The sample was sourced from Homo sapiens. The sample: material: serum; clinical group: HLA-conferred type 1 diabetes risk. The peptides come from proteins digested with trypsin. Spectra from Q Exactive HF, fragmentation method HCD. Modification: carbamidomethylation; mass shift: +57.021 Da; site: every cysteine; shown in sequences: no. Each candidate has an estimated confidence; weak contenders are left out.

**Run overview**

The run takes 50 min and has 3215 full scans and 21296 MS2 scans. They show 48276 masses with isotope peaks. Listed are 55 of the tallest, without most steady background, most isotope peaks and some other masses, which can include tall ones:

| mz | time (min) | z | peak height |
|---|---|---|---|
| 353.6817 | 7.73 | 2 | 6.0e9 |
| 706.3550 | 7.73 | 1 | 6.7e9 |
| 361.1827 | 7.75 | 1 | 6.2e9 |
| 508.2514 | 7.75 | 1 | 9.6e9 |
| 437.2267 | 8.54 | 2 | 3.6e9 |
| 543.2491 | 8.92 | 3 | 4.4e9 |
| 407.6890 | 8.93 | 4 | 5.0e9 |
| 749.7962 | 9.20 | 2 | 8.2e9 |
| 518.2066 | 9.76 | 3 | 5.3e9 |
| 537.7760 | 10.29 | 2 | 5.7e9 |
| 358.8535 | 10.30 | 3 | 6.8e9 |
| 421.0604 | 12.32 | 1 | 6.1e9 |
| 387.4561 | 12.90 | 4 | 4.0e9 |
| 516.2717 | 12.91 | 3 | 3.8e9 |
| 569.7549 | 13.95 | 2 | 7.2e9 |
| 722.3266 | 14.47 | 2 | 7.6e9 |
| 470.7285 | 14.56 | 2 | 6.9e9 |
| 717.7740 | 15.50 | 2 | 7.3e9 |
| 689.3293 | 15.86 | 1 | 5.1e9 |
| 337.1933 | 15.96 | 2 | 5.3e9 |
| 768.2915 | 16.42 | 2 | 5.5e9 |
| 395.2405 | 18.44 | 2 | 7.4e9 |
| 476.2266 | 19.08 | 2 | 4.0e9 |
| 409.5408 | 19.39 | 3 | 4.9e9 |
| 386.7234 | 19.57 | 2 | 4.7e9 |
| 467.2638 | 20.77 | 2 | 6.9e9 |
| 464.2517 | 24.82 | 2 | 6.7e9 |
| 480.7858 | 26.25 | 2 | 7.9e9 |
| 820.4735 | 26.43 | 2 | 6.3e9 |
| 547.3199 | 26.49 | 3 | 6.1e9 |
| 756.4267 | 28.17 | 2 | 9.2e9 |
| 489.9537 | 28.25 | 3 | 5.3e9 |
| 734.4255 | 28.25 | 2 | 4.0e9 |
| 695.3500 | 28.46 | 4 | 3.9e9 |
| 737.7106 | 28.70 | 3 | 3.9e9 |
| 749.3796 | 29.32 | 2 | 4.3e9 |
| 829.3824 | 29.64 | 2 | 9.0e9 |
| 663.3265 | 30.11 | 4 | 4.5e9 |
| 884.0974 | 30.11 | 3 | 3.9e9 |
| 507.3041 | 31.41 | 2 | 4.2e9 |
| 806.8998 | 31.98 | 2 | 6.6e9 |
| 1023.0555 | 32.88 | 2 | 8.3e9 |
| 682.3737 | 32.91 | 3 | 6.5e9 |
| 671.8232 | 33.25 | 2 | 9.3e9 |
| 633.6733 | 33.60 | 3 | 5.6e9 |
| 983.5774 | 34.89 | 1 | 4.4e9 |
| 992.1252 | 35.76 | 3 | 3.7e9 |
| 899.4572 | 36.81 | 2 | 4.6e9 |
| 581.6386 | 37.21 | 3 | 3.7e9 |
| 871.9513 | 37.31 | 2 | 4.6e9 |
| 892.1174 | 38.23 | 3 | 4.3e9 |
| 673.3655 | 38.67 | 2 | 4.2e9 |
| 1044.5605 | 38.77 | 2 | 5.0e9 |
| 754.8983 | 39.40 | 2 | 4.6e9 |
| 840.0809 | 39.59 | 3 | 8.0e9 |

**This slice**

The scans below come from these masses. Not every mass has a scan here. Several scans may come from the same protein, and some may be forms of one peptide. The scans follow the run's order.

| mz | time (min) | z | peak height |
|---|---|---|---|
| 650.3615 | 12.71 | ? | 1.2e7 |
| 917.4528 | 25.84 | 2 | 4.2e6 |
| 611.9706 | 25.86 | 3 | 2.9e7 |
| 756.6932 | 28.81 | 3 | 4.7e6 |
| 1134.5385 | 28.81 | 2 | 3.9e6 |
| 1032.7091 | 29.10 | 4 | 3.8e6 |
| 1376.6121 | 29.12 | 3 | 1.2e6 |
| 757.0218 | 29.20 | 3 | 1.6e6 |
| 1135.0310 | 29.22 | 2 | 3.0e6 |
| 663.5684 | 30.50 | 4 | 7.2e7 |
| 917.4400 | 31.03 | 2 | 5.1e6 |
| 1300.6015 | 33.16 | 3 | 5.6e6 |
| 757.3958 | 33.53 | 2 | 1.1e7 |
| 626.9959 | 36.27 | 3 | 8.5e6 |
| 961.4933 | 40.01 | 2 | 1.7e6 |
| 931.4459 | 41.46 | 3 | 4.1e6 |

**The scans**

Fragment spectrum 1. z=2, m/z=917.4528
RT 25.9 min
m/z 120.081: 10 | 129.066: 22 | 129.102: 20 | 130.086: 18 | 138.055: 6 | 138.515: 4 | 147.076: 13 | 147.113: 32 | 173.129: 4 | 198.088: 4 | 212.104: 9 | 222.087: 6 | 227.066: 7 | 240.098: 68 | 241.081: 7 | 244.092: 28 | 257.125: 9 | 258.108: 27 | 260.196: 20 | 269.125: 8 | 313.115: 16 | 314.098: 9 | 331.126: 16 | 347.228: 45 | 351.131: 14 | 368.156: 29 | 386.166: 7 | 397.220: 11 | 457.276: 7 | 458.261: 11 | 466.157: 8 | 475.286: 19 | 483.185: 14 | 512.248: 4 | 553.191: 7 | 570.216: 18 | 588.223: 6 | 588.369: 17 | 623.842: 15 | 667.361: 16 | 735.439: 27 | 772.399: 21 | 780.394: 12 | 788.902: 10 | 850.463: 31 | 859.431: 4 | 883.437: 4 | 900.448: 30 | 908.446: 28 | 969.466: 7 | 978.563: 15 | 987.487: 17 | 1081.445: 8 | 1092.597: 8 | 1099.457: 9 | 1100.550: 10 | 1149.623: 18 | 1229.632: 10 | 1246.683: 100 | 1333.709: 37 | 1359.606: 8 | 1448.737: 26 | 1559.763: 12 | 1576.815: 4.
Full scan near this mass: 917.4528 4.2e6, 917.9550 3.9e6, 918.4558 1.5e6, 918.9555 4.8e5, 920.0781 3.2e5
Interpretation: EQQDSPGNKDFLQSLK
Probability correct: 0.99
Source protein: Alpha-2-antiplasmin (SERPINF2, P08697)
Assignments:
120.081 F immonium
129.102 y(1)-18
130.086 y(1)-17
147.113 y(1)
240.098 b(2)-18
241.081 b(2)-17
244.092 internal-QD
257.125 internal-QQ
258.108 b(2)
260.196 y(2)
269.125 internal-PGN
313.115 internal-QDS-18
331.126 internal-QDS
347.228 y(3)
368.156 b(3)-18
386.166 b(3)
397.220 internal-PGNK
457.276 y(4)-18
458.261 y(4)-17
475.286 y(4)
483.185 b(4)-18
512.248 internal-PGNKD
570.216 b(5)-18
588.223 b(5)
588.369 y(5)
623.842 y(11)^2
667.361 y(12)^2
735.439 y(6)
780.394 y(14)-17^2
788.902 y(14)^2
850.463 y(7)
908.446 precursor-18^2
978.563 y(8)
1081.445 b(10)-18
1092.597 y(9)
1099.457 b(10)
1149.623 y(10)
1246.683 y(11)
1333.709 y(12)
1359.606 b(12)
1448.737 y(13)
1559.763 y(14)-17
1576.815 y(14)

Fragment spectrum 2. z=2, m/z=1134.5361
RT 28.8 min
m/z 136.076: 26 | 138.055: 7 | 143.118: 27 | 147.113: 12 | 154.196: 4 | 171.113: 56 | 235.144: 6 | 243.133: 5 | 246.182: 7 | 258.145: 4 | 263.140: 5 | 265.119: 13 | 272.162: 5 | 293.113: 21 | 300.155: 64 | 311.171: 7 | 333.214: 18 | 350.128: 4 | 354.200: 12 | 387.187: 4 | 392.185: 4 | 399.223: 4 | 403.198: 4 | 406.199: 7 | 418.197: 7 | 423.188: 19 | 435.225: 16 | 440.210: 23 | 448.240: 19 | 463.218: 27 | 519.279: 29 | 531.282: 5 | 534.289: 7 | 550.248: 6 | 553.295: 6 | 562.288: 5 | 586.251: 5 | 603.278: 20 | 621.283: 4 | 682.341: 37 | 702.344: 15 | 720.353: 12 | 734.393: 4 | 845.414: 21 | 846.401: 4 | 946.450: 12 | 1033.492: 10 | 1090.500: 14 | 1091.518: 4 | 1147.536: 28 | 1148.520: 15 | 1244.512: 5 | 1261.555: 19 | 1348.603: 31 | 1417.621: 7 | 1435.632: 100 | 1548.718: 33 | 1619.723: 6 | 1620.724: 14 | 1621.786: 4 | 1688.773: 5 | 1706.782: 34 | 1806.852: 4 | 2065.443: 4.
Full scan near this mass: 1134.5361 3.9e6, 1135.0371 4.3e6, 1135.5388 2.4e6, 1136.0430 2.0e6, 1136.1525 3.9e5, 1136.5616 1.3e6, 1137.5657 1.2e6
Interpretation: GLEYVSAISSNGGSTYYADSVK
Probability correct: 0.99
Source protein: Immunoglobulin heavy variable 3-64D (IGHV3-64D, A0A0J9YX35) (or a close relative)
Assignments:
136.076 Y immonium
143.118 a(2)
147.113 y(1)
171.113 b(2)
235.144 internal-YV-28
243.133 internal-LE
246.182 y(2)
258.145 internal-VSA
263.140 internal-YV
265.119 internal-TY
272.162 a(3)
293.113 internal-EY
300.155 b(3)
333.214 y(3)
406.199 internal-LEY
435.225 a(4)
448.240 y(4)
463.218 b(4)
519.279 y(5)
534.289 a(5)
562.288 b(5)
682.341 y(6)
702.344 b(7)-18
720.353 b(7)
845.414 y(7)
946.450 y(8)
1033.492 y(9)
1090.500 y(10)
1147.536 y(11)
1261.555 y(12)
1348.603 y(13)
1417.621 y(14)-18
1435.632 y(14)
1548.718 y(15)
1688.773 y(17)-18
1706.782 y(17)

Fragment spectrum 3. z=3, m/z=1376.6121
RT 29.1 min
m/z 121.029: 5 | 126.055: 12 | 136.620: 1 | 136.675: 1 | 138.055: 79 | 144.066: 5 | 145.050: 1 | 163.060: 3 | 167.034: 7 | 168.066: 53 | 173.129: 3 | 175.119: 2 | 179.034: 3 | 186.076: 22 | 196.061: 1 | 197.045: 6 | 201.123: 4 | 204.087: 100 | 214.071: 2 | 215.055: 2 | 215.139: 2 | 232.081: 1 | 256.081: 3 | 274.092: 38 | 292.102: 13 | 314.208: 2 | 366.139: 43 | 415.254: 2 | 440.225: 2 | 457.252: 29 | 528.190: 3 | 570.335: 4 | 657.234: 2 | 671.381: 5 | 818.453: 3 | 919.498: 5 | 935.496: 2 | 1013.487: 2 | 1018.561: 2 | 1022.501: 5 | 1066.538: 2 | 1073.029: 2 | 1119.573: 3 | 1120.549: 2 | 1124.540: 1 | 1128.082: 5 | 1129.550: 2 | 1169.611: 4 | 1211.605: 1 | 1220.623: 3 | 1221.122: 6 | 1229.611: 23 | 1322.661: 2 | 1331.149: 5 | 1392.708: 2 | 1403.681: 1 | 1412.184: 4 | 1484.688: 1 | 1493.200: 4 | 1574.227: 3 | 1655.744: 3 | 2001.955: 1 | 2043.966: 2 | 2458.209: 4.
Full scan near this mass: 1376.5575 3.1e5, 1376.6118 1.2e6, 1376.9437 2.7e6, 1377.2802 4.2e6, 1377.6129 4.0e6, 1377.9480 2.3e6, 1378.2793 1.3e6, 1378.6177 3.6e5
Interpretation: TVLTPATNHMGN(HexNAc3Hex6NeuAc1)VTFTIPANR
Probability correct: 0.90
Source protein: Complement C3 (C3, P01024)
Assignments:
138.055 HexNAc fragment
144.066 HexNAc fragment
168.066 HexNAc-2H2O
173.129 a(2)
175.119 y(1)
186.076 HexNAc-H2O
201.123 b(2)
204.087 HexNAc
215.139 internal-LT
274.092 NeuAc-H2O
292.102 NeuAc
314.208 b(3)
366.139 HexHexNAc
415.254 b(4)
440.225 y(4)-17
457.252 y(4)
528.190 Hex2HexNAc
570.335 y(5)
657.234 HexHexNAcNeuAc
671.381 y(6)
818.453 y(7)
919.498 y(8)
935.496 b(9)
1018.561 y(9)
1066.538 b(10)
1128.082 Y0^2
1229.611 Y1^2
1331.149 Y2^2
1412.184 Y3^2
1493.200 Y4^2
1574.227 Y5^2

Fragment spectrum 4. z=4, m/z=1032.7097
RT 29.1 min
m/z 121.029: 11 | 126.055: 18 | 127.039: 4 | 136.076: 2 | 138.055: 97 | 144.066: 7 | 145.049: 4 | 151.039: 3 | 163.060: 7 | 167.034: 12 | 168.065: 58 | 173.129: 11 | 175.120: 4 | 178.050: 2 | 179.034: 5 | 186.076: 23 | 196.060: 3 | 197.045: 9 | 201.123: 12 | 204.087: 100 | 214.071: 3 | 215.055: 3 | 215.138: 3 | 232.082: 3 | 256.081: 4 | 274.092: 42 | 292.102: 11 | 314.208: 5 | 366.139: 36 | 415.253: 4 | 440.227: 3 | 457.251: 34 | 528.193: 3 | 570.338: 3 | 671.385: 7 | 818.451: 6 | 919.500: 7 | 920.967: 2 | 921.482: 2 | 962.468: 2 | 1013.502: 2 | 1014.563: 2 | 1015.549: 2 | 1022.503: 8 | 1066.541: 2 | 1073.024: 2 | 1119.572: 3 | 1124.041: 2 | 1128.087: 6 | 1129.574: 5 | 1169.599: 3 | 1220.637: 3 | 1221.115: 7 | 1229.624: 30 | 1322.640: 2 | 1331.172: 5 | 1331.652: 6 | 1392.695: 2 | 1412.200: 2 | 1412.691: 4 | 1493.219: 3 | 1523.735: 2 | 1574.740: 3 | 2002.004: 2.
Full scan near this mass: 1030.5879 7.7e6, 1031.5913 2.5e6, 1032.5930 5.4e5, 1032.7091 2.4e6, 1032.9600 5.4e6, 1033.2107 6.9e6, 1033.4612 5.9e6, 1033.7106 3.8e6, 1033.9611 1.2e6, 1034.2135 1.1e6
Interpretation: TVLTPATNHMGN(HexNAc3Hex6NeuAc1)VTFTIPANR
Probability correct: 0.90
Source protein: Complement C3 (C3, P01024)
Assignments:
138.055 HexNAc fragment
144.066 HexNAc fragment
168.065 HexNAc-2H2O
173.129 a(2)
175.120 y(1)
186.076 HexNAc-H2O
201.123 b(2)
204.087 HexNAc
215.138 internal-LT
274.092 NeuAc-H2O
292.102 NeuAc
314.208 b(3)
366.139 HexHexNAc
415.253 b(4)
440.227 y(4)-17
457.251 y(4)
528.193 Hex2HexNAc
570.338 y(5)
671.385 y(6)
818.451 y(7)
919.500 y(8)
920.967 y(17)^2
962.468 y(18)-18^2
1066.541 b(10)
1128.087 Y0^2
1229.624 Y1^2
1331.172 Y2^2
1412.200 Y3^2
1412.691 Y3^2 isotope
1493.219 Y4^2

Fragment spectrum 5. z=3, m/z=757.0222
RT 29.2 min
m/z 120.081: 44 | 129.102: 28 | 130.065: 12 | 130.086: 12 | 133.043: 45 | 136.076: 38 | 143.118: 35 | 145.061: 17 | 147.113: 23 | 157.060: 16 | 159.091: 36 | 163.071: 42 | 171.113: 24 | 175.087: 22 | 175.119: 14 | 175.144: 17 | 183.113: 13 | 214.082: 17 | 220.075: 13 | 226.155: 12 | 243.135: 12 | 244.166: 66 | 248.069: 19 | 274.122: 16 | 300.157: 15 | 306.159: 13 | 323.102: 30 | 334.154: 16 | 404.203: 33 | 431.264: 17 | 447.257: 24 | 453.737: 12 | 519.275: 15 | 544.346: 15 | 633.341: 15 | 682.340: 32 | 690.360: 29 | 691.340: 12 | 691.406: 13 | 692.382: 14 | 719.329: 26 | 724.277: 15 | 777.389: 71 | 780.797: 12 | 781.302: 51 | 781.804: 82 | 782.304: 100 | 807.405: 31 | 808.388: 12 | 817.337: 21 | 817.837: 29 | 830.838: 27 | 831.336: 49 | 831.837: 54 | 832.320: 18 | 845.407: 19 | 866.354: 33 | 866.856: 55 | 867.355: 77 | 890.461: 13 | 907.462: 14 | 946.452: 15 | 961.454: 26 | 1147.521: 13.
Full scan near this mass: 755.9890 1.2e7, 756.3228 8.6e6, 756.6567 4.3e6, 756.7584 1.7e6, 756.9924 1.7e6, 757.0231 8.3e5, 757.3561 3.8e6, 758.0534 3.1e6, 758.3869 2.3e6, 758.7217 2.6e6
Relative to scan 2, this peptide measures about 0.99 Da heavier. The peaks in common include scan 2's b(2), b(3), y(1), y(5), y(6), y(7), y(8) and y(11).
Interpretation: GLEYVSAISSN(deam)GGSTYYADSVK
Probability correct: 0.90
Source protein: Immunoglobulin heavy variable 3-64D (IGHV3-64D, A0A0J9YX35) (or a close relative)
Assignments:
129.102 y(1)-18
130.086 y(1)-17
136.076 Y immonium
143.118 a(2)
147.113 y(1)
171.113 b(2)
300.157 b(3)
519.275 y(5)
682.340 y(6)
845.407 y(7)
946.452 y(8)
1147.521 y(11)

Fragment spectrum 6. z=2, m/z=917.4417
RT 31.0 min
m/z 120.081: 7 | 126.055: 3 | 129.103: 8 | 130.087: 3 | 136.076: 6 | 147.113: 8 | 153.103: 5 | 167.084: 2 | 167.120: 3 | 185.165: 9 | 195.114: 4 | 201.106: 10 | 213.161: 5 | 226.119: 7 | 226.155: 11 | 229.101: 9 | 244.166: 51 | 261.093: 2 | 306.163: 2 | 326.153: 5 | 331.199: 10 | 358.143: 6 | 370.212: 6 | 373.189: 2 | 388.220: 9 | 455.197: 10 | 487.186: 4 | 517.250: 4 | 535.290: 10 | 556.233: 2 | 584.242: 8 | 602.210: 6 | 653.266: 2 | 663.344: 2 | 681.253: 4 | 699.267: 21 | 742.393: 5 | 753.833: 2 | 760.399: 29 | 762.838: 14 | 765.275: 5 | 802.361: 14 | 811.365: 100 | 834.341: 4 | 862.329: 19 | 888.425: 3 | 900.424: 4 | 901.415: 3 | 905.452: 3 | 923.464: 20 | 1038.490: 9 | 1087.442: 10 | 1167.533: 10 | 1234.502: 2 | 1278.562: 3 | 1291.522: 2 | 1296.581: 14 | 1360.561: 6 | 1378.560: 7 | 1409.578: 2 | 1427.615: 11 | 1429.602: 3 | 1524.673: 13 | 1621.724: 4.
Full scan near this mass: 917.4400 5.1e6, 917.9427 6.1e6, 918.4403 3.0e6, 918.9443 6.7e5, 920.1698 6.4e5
Interpretation: LVPPMEEDYPQFGSPK
Probability correct: 0.99
Source protein: Alpha-2-antiplasmin (SERPINF2, P08697)
Assignments:
120.081 F immonium
129.103 y(1)-18
130.087 y(1)-17
136.076 Y immonium
147.113 y(1)
185.165 a(2)
195.114 internal-PP
201.106 internal-PM-28
213.161 b(2)
226.119 internal-PQ
226.155 y(2)-18
229.101 internal-PM
244.166 y(2)
261.093 internal-ME
326.153 internal-PPM
331.199 y(3)
358.143 internal-PME
370.212 y(4)-18
373.189 internal-PQF
388.220 y(4)
455.197 internal-PPME
487.186 internal-PMEE
535.290 y(5)
584.242 internal-PPMEE
602.210 internal-PMEED
663.344 y(6)
699.267 internal-PPMEED
742.393 y(7)-18
753.833 y(13)-18^2
760.399 y(7)
762.838 y(13)^2
765.275 internal-PMEEDY
802.361 y(14)-18^2
811.365 y(14)^2
905.452 y(8)-18
923.464 y(8)
1038.490 y(9)
1167.533 y(10)
1278.562 y(11)-18
1296.581 y(11)
1427.615 y(12)
1524.673 y(13)
1621.724 y(14)

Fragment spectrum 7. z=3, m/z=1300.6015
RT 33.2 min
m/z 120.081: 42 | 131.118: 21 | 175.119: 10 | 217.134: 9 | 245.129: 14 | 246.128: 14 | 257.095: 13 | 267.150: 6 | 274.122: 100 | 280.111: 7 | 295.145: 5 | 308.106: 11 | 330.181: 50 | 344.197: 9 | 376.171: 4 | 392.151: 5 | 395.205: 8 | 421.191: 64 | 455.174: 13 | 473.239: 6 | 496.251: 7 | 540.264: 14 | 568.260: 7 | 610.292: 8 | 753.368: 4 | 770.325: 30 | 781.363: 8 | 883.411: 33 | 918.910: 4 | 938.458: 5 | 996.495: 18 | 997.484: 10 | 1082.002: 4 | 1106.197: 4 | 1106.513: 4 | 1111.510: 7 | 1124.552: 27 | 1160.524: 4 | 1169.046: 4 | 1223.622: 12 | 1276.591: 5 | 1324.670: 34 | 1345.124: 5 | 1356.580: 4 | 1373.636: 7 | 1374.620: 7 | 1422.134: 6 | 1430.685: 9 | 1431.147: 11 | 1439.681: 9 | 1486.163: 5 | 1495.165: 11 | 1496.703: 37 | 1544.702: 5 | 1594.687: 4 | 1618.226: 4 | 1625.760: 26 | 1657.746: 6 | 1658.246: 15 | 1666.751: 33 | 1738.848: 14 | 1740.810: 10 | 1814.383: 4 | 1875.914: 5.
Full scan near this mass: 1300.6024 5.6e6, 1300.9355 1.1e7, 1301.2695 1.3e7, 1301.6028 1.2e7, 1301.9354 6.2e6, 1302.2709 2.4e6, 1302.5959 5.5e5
Interpretation: LCFFPFVENGHSESSGQTHLEGDTVQIICNTGYR
Probability correct: 0.99
Source protein: Complement factor H-related protein 1 (CFHR1, Q03591) (or a close relative)
Assignments:
120.081 F immonium
175.119 y(1)
217.134 internal-FP-28
245.129 internal-FP
246.128 a(2)
267.150 internal-FF-28
274.122 b(2)
280.111 internal-CF-28
295.145 internal-FF
308.106 internal-CF
344.197 internal-PFV
395.205 y(3)
421.191 b(3)
455.174 internal-CFF
473.239 internal-PFVE
496.251 y(4)
540.264 a(4)
568.260 b(4)
610.292 y(5)
770.325 y(6)
883.411 y(7)
938.458 y(16)^2
996.495 y(8)
1124.552 y(9)
1223.622 y(10)
1276.591 y(23)^2
1324.670 y(11)
1345.124 y(24)^2
1373.636 y(25)^2
1422.134 y(26)-17^2
1486.163 y(27)-18^2
1495.165 y(27)^2
1496.703 y(13)
1544.702 y(28)^2
1618.226 y(29)^2
1625.760 y(14)
1657.746 y(30)-18^2
1658.246 y(30)-17^2
1666.751 y(30)^2
1738.848 y(15)
1875.914 y(16)

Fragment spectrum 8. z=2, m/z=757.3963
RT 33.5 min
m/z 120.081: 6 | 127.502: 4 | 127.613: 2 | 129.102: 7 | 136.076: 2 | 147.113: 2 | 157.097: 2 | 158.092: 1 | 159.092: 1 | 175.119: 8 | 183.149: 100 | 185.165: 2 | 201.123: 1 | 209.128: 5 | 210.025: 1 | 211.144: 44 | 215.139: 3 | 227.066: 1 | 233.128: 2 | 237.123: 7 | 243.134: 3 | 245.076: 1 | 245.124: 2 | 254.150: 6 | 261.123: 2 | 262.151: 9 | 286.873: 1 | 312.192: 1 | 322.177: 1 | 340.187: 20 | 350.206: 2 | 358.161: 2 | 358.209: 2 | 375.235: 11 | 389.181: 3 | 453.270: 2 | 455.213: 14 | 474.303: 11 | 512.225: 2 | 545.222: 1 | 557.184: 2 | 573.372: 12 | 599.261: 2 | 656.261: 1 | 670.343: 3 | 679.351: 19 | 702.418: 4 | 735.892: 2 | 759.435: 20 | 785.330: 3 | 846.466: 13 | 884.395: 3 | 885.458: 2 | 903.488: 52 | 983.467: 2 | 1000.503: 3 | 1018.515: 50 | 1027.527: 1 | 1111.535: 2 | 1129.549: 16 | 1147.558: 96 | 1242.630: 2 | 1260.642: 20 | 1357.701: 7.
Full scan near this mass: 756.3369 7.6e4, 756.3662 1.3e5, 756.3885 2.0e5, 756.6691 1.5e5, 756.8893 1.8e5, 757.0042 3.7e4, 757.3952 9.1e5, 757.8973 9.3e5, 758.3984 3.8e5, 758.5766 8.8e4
Interpretation: (carb)-IPIEDGSGEVVLSR
Probability correct: 0.80
Source protein: Complement C3 (C3, P01024), if the peptide is right
Assignments:
129.102 a(1)
157.097 b(1)
158.092 y(1)-17
175.119 y(1)
183.149 internal-PI-28
201.123 internal-LS
211.144 internal-PI
215.139 internal-IE-28
227.066 internal-ED-18
243.134 internal-IE
245.076 internal-ED
245.124 y(2)-17
254.150 b(2)
262.151 y(2)
322.177 internal-PIE-18
340.187 internal-PIE
358.161 internal-IED
358.209 y(3)-17
375.235 y(3)
455.213 internal-PIED
474.303 y(4)
573.372 y(5)
670.343 y(13)-18^2
679.351 y(13)^2
702.418 y(6)
759.435 y(7)
846.466 y(8)
903.488 y(9)
1000.503 y(10)-18
1018.515 y(10)
1129.549 y(11)-18
1147.558 y(11)
1242.630 y(12)-18
1260.642 y(12)
1357.701 y(13)

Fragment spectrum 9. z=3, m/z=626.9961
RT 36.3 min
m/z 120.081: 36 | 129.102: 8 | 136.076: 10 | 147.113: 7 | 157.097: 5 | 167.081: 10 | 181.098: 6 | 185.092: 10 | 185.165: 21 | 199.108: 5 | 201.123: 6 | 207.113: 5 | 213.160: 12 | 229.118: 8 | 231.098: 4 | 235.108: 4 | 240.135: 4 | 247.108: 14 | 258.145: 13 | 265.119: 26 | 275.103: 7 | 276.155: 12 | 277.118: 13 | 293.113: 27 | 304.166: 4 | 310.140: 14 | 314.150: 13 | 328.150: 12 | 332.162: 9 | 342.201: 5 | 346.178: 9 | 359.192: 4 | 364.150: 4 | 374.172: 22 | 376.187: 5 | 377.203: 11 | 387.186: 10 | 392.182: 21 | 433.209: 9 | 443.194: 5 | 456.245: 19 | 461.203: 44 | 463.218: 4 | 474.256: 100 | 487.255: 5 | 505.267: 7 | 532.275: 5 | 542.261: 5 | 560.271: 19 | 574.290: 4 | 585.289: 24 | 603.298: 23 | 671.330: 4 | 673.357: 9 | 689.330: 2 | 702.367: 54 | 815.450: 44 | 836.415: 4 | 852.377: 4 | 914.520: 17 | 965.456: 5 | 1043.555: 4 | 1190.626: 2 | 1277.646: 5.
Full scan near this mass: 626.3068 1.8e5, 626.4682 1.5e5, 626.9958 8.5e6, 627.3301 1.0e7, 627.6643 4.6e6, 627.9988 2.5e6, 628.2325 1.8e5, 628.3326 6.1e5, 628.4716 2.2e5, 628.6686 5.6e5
Interpretation: EYVLPSFEVIVEPTEK
Probability correct: 0.99
Source protein: Complement C3 (C3, P01024)
Assignments:
120.081 F immonium
129.102 y(1)-18
136.076 Y immonium
147.113 y(1)
157.097 internal-PS-28
167.081 internal-PS-18
181.098 internal-PT-18
185.092 internal-PS
185.165 internal-VL-28
199.108 internal-PT
207.113 internal-SF-28
213.160 internal-VL
229.118 y(4)-17^2
231.098 internal-TE
235.108 internal-SF
258.145 y(2)-18
265.119 a(2)
275.103 b(2)-18
276.155 y(2)
277.118 internal-FE
293.113 b(2)
310.140 internal-EPT-18
314.150 internal-PSF-18
328.150 internal-EPT
332.162 internal-PSF
342.201 internal-EVI
359.192 y(3)-18
364.150 internal-SFE
374.172 b(3)-18
376.187 internal-FEV
377.203 y(3)
392.182 b(3)
456.245 y(4)-18
461.203 internal-PSFE
463.218 internal-SFEV
474.256 y(4)
487.255 b(4)-18
505.267 b(4)
560.271 internal-PSFEV
585.289 y(5)-18
603.298 y(5)
673.357 internal-PSFEVI
702.367 y(6)
815.450 y(7)
836.415 b(7)
914.520 y(8)
965.456 b(8)
1043.555 y(9)
1190.626 y(10)

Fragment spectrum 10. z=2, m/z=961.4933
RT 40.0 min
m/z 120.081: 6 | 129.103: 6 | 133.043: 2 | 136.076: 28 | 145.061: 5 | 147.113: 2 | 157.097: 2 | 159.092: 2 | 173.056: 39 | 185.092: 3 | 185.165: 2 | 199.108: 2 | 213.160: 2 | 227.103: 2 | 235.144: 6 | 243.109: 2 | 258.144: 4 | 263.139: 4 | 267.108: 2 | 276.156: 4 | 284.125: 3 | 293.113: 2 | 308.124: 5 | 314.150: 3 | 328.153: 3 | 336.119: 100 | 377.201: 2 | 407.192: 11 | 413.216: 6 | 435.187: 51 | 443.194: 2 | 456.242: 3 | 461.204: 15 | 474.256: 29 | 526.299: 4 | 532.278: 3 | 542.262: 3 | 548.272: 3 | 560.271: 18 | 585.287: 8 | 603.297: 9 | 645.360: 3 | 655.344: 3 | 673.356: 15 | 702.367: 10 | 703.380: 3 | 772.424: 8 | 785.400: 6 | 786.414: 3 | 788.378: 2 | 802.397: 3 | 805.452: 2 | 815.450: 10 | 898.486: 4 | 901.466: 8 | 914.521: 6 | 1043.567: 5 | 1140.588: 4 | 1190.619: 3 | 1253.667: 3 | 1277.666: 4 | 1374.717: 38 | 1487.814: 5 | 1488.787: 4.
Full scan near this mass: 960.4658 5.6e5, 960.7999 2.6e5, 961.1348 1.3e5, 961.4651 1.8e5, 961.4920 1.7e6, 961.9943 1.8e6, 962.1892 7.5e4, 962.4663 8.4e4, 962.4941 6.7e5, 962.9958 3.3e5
Compared with scan 9, the neutral mass is about 43.01 Da heavier. Recurring here: that scan's y(2), y(3), y(4), y(5), y(6), y(7), y(8) and y(9). Moved by the same mass: that scan's b(2) to 336.119, b(3) to 435.187, b(4) to 548.272.
Interpretation: (carb)-EYVLPSFEVIVEPTEK
Probability correct: 0.90
Source protein: Complement C3 (C3, P01024)
Assignments:
120.081 F immonium
129.103 y(1)-18
136.076 Y immonium
145.061 a(1)
147.113 y(1)
157.097 internal-PS-28
173.056 b(1)
185.092 internal-PS
185.165 internal-VL-28
199.108 internal-PT
213.160 internal-VL
227.103 internal-EP
235.144 internal-YV-28
258.144 y(2)-18
263.139 internal-YV
276.156 y(2)
308.124 a(2)
328.153 internal-EPT
336.119 b(2)
377.201 y(3)
407.192 a(3)
435.187 b(3)
456.242 y(4)-18
461.204 internal-PSFE
474.256 y(4)
548.272 b(4)
560.271 internal-PSFEV
585.287 y(5)-18
603.297 y(5)
673.356 internal-PSFEVI
702.367 y(6)
815.450 y(7)
914.521 y(8)
1043.567 y(9)
1277.666 y(11)
1374.717 y(12)

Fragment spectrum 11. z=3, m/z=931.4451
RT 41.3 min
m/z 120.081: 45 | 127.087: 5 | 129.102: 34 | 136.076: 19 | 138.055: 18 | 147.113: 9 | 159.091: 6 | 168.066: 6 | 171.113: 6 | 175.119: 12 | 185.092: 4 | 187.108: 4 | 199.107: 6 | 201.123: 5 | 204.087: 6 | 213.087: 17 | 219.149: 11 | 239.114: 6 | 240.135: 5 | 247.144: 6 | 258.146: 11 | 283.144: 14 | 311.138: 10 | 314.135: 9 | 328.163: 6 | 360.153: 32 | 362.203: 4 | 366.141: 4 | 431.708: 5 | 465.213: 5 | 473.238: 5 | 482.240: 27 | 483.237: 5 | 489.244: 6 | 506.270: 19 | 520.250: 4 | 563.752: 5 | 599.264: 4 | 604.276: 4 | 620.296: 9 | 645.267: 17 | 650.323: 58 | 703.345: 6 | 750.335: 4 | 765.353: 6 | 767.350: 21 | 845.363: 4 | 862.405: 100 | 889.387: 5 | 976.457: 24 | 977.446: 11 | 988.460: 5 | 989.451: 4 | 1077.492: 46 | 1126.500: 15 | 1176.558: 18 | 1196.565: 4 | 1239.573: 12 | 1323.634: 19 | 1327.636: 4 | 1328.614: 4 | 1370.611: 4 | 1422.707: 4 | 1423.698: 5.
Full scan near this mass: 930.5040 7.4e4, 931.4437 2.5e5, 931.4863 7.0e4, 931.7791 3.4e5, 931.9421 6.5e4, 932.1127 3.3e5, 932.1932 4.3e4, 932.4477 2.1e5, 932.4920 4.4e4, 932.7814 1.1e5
Interpretation: (carb)-YFKPGMPFDLMVFVTNPDGSPAYR
Probability correct: 0.60
Other contenders: YFK(carb)PGMPFDLMVFVTNPDGSPAYR - 0.30
Same sequence; the site is what is uncertain.
Source protein: Complement C3 (C3, P01024)
Assignments, taking the likeliest candidate:
120.081 F immonium
136.076 Y immonium
175.119 y(1)
185.092 internal-SP
201.123 internal-VT
213.087 internal-PD
219.149 internal-VF-28
247.144 internal-VF
360.153 internal-PFD
431.708 y(8)^2
465.213 b(3)-17
473.238 internal-PFDL
482.240 b(3)
489.244 y(4)-17
506.270 y(4)
563.752 b(9)^2
604.276 internal-PFDLM
620.296 b(10)^2
645.267 internal-PGMPFD
650.323 y(6)
703.345 y(13)-17^2
750.335 b(6)-17
765.353 y(7)
767.350 b(6)
845.363 y(8)-17
862.405 y(8)
976.457 y(9)
1077.492 y(10)
1126.500 b(9)
1176.558 y(11)
1239.573 b(10)
1323.634 y(12)
1370.611 b(11)
1422.707 y(13)

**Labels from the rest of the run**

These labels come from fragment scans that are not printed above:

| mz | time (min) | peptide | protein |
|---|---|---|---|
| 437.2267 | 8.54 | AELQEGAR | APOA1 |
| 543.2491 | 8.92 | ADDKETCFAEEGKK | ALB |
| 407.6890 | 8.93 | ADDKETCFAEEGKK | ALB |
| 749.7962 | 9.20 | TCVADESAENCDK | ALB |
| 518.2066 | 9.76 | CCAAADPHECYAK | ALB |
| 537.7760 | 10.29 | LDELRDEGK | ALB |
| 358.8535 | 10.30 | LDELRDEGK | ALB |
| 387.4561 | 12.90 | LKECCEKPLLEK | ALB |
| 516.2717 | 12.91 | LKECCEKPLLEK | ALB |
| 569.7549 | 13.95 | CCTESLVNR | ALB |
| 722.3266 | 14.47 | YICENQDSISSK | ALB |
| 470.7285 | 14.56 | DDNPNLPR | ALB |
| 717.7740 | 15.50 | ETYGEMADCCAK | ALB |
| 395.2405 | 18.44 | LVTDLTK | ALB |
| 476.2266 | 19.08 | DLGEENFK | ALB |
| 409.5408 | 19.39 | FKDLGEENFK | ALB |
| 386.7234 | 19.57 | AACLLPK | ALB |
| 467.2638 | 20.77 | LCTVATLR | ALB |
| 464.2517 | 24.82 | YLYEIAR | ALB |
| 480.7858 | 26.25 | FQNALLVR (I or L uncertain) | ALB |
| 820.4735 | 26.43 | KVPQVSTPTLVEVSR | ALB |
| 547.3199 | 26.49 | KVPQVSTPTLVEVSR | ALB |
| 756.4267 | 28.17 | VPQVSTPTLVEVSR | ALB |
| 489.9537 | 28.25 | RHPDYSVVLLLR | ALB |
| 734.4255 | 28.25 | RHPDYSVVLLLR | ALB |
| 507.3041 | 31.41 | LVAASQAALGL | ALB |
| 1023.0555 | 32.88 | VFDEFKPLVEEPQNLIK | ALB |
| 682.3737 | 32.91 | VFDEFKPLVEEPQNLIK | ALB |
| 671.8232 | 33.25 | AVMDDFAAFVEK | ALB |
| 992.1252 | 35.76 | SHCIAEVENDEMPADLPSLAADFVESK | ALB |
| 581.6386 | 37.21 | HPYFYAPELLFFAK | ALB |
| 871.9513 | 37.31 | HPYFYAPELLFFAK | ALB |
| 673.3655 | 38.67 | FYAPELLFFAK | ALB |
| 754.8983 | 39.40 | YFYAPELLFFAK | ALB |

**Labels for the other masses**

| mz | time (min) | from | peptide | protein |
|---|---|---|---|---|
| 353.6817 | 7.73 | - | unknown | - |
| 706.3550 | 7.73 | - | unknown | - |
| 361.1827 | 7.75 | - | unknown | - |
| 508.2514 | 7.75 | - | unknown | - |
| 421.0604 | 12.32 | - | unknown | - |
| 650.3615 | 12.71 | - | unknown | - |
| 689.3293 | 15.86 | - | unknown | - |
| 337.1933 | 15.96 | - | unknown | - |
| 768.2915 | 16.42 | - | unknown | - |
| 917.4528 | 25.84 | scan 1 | EQQDSPGNKDFLQSLK | SERPINF2 |
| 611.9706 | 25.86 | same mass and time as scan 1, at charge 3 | EQQDSPGNKDFLQSLK | SERPINF2 |
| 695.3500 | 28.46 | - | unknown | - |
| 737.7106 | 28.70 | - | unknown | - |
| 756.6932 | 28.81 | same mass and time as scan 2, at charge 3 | GLEYVSAISSNGGSTYYADSVK | IGHV3-64D (or a close relative) |
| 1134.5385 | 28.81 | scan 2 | GLEYVSAISSNGGSTYYADSVK | IGHV3-64D (or a close relative) |
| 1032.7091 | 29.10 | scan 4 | TVLTPATNHMGN(HexNAc3Hex6NeuAc1)VTFTIPANR | C3 |
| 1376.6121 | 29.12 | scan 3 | TVLTPATNHMGN(HexNAc3Hex6NeuAc1)VTFTIPANR | C3 |
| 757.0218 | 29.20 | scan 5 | GLEYVSAISSN(deam)GGSTYYADSVK | IGHV3-64D (or a close relative) |
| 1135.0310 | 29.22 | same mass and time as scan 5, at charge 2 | GLEYVSAISSN(deam)GGSTYYADSVK | IGHV3-64D (or a close relative) |
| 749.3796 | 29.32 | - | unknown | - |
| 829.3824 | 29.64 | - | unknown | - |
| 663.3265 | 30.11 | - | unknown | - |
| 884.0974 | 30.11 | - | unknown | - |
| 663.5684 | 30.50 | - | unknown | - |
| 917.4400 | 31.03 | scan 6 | LVPPMEEDYPQFGSPK | SERPINF2 |
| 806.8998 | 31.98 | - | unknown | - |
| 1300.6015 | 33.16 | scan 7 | LCFFPFVENGHSESSGQTHLEGDTVQIICNTGYR | CFHR1 (or a close relative) |
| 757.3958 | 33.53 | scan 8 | (carb)-IPIEDGSGEVVLSR (uncertain) | C3, if the peptide is right |
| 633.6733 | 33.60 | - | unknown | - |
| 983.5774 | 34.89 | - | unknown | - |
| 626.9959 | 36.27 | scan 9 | EYVLPSFEVIVEPTEK | C3 |
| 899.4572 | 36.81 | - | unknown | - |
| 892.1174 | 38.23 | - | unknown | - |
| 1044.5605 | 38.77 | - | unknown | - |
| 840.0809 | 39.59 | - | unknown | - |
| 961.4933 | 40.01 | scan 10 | (carb)-EYVLPSFEVIVEPTEK | C3 |
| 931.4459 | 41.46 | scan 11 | (carb)-YFKPGMPFDLMVFVTNPDGSPAYR (site uncertain) | C3 |

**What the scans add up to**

- Scans 1 and 6: 2 peptides of Alpha-2-antiplasmin (SERPINF2, P08697). These scans cover residues 446-461 and 476-491 of its 491 residues.
- Scans 3, 4, 9, 10 and 11: 3 peptides of Complement C3 (C3, P01024). These scans cover residues 74-94, 226-241 and 363-386 of its 1663 residues. Scan 8 may belong here too.